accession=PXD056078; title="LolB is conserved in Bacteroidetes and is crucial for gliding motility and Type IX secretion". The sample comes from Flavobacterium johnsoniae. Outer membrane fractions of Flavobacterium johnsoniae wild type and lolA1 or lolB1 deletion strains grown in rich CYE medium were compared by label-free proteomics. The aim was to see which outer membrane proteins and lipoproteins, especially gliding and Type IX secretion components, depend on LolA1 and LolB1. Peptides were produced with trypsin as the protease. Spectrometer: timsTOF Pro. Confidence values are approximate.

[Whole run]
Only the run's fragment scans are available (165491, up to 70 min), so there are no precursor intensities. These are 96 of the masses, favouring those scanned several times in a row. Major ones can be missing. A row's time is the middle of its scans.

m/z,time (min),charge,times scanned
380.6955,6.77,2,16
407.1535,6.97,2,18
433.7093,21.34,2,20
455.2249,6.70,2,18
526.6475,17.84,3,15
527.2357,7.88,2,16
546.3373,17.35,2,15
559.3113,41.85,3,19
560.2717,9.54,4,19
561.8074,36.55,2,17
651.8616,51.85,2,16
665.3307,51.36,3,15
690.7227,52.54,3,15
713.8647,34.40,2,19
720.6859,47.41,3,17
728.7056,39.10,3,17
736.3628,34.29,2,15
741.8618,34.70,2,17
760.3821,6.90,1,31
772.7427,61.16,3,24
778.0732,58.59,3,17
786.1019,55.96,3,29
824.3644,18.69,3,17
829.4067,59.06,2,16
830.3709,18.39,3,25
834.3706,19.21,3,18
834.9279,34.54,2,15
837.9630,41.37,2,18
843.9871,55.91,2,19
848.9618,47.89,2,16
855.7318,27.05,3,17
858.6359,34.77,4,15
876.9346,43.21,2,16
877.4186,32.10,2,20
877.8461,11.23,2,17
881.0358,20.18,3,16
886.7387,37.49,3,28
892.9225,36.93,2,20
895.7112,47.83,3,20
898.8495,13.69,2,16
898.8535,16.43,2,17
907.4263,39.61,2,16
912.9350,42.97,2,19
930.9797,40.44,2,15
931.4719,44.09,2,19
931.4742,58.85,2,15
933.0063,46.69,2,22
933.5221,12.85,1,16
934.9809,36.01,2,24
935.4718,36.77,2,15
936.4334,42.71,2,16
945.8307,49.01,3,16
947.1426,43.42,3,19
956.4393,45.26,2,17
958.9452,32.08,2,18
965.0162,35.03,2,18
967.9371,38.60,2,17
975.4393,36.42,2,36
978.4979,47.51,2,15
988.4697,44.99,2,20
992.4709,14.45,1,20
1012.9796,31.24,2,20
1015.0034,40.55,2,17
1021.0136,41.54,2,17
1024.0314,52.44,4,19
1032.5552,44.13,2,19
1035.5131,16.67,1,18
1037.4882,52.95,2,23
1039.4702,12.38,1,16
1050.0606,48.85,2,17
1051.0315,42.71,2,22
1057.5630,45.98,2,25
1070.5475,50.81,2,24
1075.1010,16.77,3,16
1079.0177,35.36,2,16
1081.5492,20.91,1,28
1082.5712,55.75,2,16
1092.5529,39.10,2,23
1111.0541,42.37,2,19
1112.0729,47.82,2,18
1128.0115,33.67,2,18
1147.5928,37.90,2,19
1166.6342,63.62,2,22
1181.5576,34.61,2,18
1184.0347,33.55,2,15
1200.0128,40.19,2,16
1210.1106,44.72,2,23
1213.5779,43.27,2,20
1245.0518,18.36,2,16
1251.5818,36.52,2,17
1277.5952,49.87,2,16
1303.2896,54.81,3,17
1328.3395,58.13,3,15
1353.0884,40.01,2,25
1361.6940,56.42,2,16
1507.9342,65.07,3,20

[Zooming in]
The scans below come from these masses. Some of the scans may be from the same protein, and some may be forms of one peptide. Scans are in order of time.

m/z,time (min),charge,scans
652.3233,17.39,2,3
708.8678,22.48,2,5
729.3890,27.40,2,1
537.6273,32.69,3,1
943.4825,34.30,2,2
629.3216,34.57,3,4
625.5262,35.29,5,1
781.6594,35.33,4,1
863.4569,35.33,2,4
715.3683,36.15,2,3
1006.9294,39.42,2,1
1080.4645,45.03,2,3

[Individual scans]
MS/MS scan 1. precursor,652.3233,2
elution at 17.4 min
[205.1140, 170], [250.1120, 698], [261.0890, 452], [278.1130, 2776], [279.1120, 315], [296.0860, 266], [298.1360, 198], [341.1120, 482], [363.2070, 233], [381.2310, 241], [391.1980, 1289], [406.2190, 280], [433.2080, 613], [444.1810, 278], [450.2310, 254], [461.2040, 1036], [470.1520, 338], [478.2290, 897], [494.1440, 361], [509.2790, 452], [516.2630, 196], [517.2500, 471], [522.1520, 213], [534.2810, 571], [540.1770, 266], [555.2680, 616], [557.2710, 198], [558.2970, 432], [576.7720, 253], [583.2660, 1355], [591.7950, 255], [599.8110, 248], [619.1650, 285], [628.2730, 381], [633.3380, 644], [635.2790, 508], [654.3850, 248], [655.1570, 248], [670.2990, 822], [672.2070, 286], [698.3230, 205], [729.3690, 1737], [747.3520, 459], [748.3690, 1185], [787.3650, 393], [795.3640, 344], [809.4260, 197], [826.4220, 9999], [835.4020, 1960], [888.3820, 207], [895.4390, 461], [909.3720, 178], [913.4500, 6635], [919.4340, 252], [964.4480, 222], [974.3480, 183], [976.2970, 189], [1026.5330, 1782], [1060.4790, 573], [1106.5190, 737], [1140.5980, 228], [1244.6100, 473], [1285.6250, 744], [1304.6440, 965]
Likeliest peptide: YNISPGYQHPK
Confidence in the match: high, 99%
Fragment assignments: 261.09 (b2-NH3), 278.11 (b2), 363.21 (a3), 381.23 (y3), 391.20 (b3), 450.23 (a4), 461.20 (b4-NH3), 478.23 (b4), 509.28 (y4), 557.27 (b5-H2O), 729.37 (y6), 795.36 (b7), 826.42 (y7), 895.44 (y8-H2O), 913.45 (y8), 1026.53 (y9), 1060.48 (b9), 1140.60 (y10)

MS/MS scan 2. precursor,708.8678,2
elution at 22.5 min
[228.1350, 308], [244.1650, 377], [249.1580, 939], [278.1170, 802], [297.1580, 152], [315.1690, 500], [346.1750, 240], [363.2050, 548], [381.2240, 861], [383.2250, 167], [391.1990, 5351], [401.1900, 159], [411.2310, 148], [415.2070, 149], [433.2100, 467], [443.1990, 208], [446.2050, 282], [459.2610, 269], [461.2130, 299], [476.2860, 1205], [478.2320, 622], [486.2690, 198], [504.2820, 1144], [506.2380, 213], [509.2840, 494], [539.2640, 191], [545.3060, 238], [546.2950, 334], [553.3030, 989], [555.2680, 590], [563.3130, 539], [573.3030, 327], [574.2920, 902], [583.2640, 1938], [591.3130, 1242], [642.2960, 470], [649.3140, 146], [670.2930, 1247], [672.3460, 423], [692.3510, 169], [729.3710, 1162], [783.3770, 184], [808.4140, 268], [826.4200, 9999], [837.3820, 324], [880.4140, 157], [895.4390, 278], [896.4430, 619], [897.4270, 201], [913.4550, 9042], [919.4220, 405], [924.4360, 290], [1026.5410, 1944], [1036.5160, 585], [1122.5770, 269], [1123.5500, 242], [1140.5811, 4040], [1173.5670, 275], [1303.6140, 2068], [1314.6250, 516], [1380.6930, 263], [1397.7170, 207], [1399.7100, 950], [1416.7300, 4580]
Relative to scan 1, the neutral mass is about 113.09 Da heavier. The peaks in common include scan 1's y3, y4, y6, y7, y8, y9 and y10. Shifted by that mass: that scan's b2 to 391.20 (b3 here), b3 to 504.28 (b4 here), b4 to 591.31 (b5 here), b9 to 1173.57 (b10 here).
Likeliest peptide: LYNISPGYQHPK
Confidence in the match: high, 99%
Fragment assignments: 228.14 (int NI), 244.17 (y2), 249.16 (a2), 297.16 (int NIS-H2O), 315.17 (int NIS), 363.21 (a3), 381.22 (y3), 391.20 (b3), 446.21 (int PGYQ), 476.29 (a4), 478.23 (int YNIS), 486.27 (b4-H2O), 504.28 (b4), 509.28 (y4), 573.30 (b5-H2O), 574.29 (b5-NH3), 583.26 (int PGYQH), 591.31 (b5), 672.35 (y5), 729.37 (y6), 826.42 (y7), 895.44 (y8-H2O), 913.46 (y8), 1026.54 (y9), 1036.52 (b9), 1122.58 (y10-H2O), 1123.55 (y10-NH3), 1140.58 (y10), 1173.57 (b10), 1416.73 (parent)

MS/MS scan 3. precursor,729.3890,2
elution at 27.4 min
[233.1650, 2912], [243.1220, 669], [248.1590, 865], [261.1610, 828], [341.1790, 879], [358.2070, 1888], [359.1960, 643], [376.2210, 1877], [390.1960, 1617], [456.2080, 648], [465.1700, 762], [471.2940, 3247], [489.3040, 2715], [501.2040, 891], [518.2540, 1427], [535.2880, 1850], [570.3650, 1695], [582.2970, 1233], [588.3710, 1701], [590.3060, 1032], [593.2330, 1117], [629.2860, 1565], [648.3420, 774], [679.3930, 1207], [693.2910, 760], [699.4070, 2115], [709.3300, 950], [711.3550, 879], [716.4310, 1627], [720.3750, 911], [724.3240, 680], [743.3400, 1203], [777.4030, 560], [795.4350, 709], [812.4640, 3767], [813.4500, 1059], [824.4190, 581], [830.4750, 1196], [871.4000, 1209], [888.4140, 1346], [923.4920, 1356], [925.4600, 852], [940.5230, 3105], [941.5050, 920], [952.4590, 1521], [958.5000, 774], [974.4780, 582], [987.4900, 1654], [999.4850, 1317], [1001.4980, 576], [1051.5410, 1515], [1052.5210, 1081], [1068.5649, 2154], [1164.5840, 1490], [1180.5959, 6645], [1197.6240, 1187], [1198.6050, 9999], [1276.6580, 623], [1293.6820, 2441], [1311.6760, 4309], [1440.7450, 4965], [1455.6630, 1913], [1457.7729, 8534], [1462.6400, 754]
Likeliest peptide: SKGALIFTNSEYK
Confidence in the match: fairly high, 90%
Fragment assignments: 570.37 (b6), 699.41 (b7-H2O), 720.38 (parent-H2O²⁺), 724.32 (y6-NH3), 871.40 (y7-NH3), 888.41 (y7), 1001.50 (y8), 1311.68 (b12), 1457.77 (parent)

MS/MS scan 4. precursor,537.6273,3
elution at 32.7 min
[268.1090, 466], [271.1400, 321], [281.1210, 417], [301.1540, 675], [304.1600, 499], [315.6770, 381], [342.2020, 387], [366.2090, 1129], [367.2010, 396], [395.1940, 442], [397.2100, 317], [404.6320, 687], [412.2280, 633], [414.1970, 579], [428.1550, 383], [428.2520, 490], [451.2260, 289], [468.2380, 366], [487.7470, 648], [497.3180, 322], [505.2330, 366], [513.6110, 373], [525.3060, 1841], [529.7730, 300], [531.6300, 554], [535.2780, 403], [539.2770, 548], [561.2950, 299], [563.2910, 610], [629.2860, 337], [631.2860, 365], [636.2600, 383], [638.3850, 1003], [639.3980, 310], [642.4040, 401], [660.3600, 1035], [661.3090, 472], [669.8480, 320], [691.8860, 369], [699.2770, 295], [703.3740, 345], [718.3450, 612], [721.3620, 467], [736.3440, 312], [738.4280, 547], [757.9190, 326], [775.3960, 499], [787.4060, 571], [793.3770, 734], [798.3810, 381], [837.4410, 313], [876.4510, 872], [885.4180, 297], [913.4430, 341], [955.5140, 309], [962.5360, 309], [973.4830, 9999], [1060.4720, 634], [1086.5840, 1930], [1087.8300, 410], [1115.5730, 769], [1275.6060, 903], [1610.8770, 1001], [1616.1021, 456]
Likeliest peptide: PNSLLIPTDVEKER
Confidence in the match: high, 99%
Fragment assignments: 271.14 (a3), 281.12 (b3-H2O), 304.16 (y2), 395.19 (b4-NH3), 428.25 (int NSLL), 525.31 (b5), 531.63 (parent-H2O³⁺), 535.28 (y9-NH3²⁺), 561.30 (y4), 638.39 (b6), 660.36 (y5), 691.89 (y12-NH3²⁺), 775.40 (y6), 876.45 (y7), 973.48 (y8), 1086.58 (y9), 1610.88 (parent)

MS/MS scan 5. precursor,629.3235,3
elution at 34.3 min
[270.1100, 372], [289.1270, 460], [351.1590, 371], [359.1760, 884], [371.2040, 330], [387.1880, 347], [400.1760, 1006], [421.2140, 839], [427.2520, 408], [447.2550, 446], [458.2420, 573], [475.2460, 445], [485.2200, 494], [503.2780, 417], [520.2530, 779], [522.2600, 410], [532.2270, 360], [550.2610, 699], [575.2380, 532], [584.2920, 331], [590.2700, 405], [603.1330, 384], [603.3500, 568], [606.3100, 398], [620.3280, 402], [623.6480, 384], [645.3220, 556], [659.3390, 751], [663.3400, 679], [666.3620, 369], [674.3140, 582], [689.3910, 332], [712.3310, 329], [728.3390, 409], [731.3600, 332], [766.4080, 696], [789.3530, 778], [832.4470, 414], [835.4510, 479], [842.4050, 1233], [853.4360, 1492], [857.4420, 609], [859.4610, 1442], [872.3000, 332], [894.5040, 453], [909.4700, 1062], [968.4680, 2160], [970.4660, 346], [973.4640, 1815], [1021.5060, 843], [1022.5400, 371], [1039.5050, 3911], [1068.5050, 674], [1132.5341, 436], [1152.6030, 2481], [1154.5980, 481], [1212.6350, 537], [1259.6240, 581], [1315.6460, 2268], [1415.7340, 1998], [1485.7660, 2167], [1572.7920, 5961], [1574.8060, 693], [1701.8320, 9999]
Likeliest peptide: ALESAVYLADSYKVNDK
Confidence in the match: high, 99%
Fragment assignments: 387.19 (int ESAV), 475.25 (y4), 520.25 (y9²⁺), 603.35 (y5), 623.65 (parent-NH3³⁺), 766.41 (y6), 842.41 (y15-H2O²⁺), 853.44 (y7), 968.47 (y8), 1021.51 (y9-H2O), 1039.51 (y9), 1152.60 (y10), 1315.65 (y11), 1485.77 (y13), 1572.79 (y14), 1701.83 (y15)

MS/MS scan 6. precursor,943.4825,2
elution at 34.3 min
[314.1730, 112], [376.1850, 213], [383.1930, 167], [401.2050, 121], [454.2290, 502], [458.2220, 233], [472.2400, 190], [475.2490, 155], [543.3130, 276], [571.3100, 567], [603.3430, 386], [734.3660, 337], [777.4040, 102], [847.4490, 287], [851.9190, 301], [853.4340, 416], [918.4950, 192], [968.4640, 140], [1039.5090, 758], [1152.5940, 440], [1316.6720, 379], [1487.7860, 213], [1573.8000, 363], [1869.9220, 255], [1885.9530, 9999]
Same neutral mass as scan 5, at another charge and at about the same time. Shared peaks include scan 5's y4, y5, y7, y8, y9 and y10.
Likeliest peptide: ALESAVYLADSYKVNDK
Confidence in the match: high, 99%
Fragment assignments: 314.17 (b3), 376.19 (y3), 383.19 (b4-H2O), 401.21 (b4), 454.23 (b5-H2O), 458.22 (y4-NH3), 472.24 (b5), 475.25 (y4), 543.31 (a6), 571.31 (b6), 603.34 (y5), 734.37 (b7), 847.45 (b8), 853.43 (y7), 918.50 (b9), 968.46 (y8), 1039.51 (y9), 1152.59 (y10), 1885.95 (parent)

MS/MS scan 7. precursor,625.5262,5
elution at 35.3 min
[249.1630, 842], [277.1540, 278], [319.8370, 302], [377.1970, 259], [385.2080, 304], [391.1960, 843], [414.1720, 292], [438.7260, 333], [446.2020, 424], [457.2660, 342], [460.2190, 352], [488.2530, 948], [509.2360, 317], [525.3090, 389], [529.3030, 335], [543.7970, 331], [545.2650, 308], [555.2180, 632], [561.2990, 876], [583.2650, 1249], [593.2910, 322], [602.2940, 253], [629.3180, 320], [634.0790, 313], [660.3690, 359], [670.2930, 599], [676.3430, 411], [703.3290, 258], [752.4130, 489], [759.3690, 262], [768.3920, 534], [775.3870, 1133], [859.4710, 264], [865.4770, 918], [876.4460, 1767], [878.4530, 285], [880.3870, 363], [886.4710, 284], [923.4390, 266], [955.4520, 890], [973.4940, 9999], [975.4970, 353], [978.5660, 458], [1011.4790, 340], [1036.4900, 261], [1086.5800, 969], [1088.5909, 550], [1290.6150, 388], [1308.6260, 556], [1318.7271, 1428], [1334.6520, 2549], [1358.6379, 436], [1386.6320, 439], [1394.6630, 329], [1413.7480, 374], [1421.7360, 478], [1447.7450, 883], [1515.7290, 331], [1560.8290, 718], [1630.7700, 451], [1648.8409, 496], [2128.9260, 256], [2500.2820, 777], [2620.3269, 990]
Compared with scan 4, this peptide measures about 1512.73 Da heavier. Recurring here: scan 4's y4, y5, y6, y7, y8 and y9.
Likeliest peptide: LYNISPGYQHPKDPNSLLIPTDVEKER
Confidence in the match: fairly high, 90%
Fragment assignments: 249.16 (a2), 277.15 (b2), 391.20 (b3), 438.73 (y7²⁺), 446.20 (int PGYQ), 543.80 (y9²⁺), 561.30 (y4), 583.27 (int PGYQH), 660.37 (y5), 775.39 (y6), 876.45 (y7), 973.49 (y8), 1036.49 (b9), 1086.58 (y9), 2620.33 (y23)

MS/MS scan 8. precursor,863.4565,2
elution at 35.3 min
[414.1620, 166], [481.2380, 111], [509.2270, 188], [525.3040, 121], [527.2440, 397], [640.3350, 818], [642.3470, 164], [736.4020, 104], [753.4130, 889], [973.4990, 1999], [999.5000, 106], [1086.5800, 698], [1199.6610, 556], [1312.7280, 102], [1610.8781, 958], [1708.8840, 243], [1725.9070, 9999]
Against scan 4, this peptide measures about 115.04 Da heavier. Shared peaks include that scan's y8 and y9. Shifted by that mass: that scan's b5 to 640.34 (b6 here), b6 to 753.41 (b7 here).
Likeliest peptide: DPNSLLIPTDVEKER
Confidence in the match: fairly high, 90%
Fragment assignments: 414.16 (b4), 525.30 (int PNSLL), 527.24 (b5), 640.34 (b6), 753.41 (b7), 973.50 (y8), 1086.58 (y9), 1199.66 (y10), 1610.88 (y14), 1725.91 (parent)

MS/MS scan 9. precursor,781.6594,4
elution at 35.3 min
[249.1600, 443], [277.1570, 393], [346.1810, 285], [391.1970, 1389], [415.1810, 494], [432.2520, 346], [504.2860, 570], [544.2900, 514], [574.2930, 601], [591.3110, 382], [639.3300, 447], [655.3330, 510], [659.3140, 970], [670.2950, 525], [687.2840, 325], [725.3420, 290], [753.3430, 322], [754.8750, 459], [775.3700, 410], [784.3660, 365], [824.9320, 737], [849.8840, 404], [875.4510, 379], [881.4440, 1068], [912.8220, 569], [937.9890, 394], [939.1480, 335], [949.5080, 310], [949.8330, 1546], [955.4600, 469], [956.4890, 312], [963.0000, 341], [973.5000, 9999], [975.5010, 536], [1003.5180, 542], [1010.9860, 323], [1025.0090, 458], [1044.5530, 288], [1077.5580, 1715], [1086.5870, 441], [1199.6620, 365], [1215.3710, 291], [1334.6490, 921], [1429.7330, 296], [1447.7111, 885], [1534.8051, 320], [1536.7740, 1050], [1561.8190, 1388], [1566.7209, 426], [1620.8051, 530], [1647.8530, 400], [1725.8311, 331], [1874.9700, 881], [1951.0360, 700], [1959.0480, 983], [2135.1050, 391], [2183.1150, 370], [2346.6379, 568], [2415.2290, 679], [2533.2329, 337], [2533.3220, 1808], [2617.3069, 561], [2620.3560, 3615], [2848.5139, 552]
The same neutral mass as scan 7, at another charge and at about the same time. Recurring here: that scan's b2, b3, y8, y9 and y23.
Likeliest peptide: LYNISPGYQHPKDPNSLLIPTDVEKER
Confidence in the match: fairly high, 90%
Fragment assignments: 249.16 (a2), 277.16 (b2), 391.20 (b3), 432.25 (y3), 504.29 (b4), 574.29 (b5-NH3), 591.31 (b5), 949.83 (y25³⁺), 956.49 (y8-NH3), 963.00 (b17²⁺), 973.50 (y8), 1044.55 (y18²⁺), 1086.59 (y9), 1199.66 (y10), 1951.04 (y17), 2533.32 (y22), 2620.36 (y23)

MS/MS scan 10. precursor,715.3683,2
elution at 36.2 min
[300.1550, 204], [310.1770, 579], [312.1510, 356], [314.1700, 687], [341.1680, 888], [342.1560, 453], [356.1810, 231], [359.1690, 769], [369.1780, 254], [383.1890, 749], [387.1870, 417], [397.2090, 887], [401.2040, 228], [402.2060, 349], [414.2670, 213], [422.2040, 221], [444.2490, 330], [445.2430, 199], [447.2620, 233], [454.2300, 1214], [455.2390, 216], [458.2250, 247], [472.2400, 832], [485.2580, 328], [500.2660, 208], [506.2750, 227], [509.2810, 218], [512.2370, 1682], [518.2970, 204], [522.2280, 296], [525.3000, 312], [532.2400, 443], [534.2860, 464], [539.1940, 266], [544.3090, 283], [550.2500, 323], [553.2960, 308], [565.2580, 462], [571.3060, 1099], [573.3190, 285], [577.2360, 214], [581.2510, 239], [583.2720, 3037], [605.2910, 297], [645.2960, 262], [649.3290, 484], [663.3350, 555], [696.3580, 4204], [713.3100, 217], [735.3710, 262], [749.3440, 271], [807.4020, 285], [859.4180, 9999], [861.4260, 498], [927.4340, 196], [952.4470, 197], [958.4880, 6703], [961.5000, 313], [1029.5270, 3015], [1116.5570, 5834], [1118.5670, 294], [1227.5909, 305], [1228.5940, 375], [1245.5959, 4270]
Compared with scan 5, the neutral mass is about 456.23 Da lighter. Moved by the same mass: that scan's y6 to 310.18 (y2 here), y7 to 397.21 (y3 here), y8 to 512.24 (y4 here), y9 to 583.27 (y5 here), y11 to 859.42 (y7 here).
Likeliest peptide: ALESAVYLADSYK
Confidence in the match: high, 99%
Fragment assignments: 300.16 (int LAD), 310.18 (y2), 314.17 (b3), 383.19 (b4-H2O), 387.19 (int ESAV), 397.21 (y3), 401.20 (b4), 447.26 (int AVYL), 454.23 (b5-H2O), 472.24 (b5), 512.24 (y4), 553.30 (b6-H2O), 565.26 (y5-H2O), 571.31 (b6), 583.27 (y5), 696.36 (y6), 859.42 (y7), 958.49 (y8), 1029.53 (y9), 1116.56 (y10), 1227.59 (y11-H2O), 1228.59 (y11-H2O 13C), 1245.60 (y11)

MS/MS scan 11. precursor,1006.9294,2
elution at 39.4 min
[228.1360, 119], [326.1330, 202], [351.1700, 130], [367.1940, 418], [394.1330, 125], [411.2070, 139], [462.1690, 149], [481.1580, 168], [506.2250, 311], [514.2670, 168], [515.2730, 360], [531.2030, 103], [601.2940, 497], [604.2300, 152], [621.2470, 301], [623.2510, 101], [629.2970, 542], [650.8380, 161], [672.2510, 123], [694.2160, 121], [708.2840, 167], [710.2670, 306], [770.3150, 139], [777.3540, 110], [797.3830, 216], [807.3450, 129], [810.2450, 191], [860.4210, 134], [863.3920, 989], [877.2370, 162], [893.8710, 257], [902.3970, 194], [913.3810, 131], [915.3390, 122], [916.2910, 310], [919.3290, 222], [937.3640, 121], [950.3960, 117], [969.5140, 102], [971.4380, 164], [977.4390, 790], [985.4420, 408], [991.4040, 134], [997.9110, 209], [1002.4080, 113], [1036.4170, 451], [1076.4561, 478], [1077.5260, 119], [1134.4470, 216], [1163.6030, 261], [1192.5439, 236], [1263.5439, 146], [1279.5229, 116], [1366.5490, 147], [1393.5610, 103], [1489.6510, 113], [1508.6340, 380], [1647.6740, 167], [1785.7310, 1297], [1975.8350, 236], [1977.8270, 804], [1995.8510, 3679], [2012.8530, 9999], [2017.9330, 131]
Likeliest peptide: NIDYDSNDVNSFDFGYK
Confidence in the match: high, 99%
Fragment assignments: 228.14 (b2), 326.13 (b3-NH3), 367.19 (y3), 481.16 (int DYDS), 506.23 (b4), 514.27 (y4), 604.23 (b5-NH3), 621.25 (b5), 629.30 (y5), 708.28 (b6), 863.39 (y7), 919.33 (b8-H2O), 937.36 (b8), 977.44 (y8), 997.91 (parent-H2O²⁺), 1036.42 (b9), 1366.55 (b12-H2O), 1489.65 (y13-H2O), 1785.73 (y15), 2012.85 (parent)

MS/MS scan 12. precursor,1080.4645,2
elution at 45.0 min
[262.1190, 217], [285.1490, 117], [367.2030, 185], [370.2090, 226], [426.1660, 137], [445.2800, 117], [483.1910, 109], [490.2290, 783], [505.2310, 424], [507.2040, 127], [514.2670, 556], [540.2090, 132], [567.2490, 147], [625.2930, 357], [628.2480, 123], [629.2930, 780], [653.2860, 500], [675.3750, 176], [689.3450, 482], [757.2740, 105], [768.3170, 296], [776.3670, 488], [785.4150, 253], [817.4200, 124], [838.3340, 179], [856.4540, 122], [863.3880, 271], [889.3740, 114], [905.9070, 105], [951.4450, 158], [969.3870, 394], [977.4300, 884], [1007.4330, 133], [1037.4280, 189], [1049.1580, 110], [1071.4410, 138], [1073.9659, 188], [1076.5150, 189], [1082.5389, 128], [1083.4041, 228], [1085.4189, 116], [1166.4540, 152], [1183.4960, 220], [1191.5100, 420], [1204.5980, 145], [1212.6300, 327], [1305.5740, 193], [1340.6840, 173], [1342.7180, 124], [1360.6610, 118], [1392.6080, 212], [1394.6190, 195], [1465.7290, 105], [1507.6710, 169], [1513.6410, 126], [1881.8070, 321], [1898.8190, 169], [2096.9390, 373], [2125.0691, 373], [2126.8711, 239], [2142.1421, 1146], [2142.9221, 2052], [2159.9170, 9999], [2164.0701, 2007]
Relative to scan 11, this peptide measures about 147.07 Da heavier. Recurring here: that scan's y3, y4, y5, y7 and y8. Shifted by that mass: scan 11's b4 to 653.29 (b5 here), b5 to 768.32 (b6 here), b9 to 1183.50 (b10 here).
Likeliest peptide: FNIDYDSNDVNSFDFGYK
Confidence in the match: high, 99%
Fragment assignments: 262.12 (b2), 367.20 (y3), 483.19 (int DFGY), 490.23 (b4), 514.27 (y4), 629.29 (y5), 653.29 (b5), 768.32 (b6), 776.37 (y6), 838.33 (b7-NH3), 863.39 (y7), 969.39 (b8), 977.43 (y8), 1071.44 (parent-H2O²⁺), 1076.52 (y9), 1166.45 (b10-NH3), 1183.50 (b10), 1191.51 (y10), 1305.57 (y11), 1392.61 (y12), 1513.64 (b13-H2O), 1881.81 (y16-NH3), 1898.82 (y16), 2159.92 (parent)

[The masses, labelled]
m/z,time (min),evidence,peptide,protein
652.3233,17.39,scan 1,YNISPGYQHPK,"TonB-dependent receptor, plug (A5FJZ8)"
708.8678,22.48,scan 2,LYNISPGYQHPK,"TonB-dependent receptor, plug (A5FJZ8)"
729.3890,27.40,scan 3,SKGALIFTNSEYK,"TonB-dependent receptor, plug (A5FJZ8)"
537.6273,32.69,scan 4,PNSLLIPTDVEKER,"TonB-dependent receptor, plug (A5FJZ8)"
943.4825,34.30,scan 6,ALESAVYLADSYKVNDK,"TonB-dependent receptor, plug (A5FJZ8)"
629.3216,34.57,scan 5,ALESAVYLADSYKVNDK,"TonB-dependent receptor, plug (A5FJZ8)"
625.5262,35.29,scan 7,LYNISPGYQHPKDPNSLLIPTDVEKER,"TonB-dependent receptor, plug (A5FJZ8)"
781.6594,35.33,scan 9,LYNISPGYQHPKDPNSLLIPTDVEKER,"TonB-dependent receptor, plug (A5FJZ8)"
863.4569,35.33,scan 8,DPNSLLIPTDVEKER,"TonB-dependent receptor, plug (A5FJZ8)"
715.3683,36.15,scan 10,ALESAVYLADSYK,"TonB-dependent receptor, plug (A5FJZ8)"
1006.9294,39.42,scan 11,NIDYDSNDVNSFDFGYK,"TonB-dependent receptor, plug (A5FJZ8)"
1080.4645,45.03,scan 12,FNIDYDSNDVNSFDFGYK,"TonB-dependent receptor, plug (A5FJZ8)"

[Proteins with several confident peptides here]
- Scans 1, 2, 3, 4, 5, 6, 7, 8, 9, 10, 11 and 12: 10 peptides of TonB-dependent receptor, plug (Fjoh_1438, A5FJZ8). These scans cover residues 487-517 and 545-588 of its 928 residues.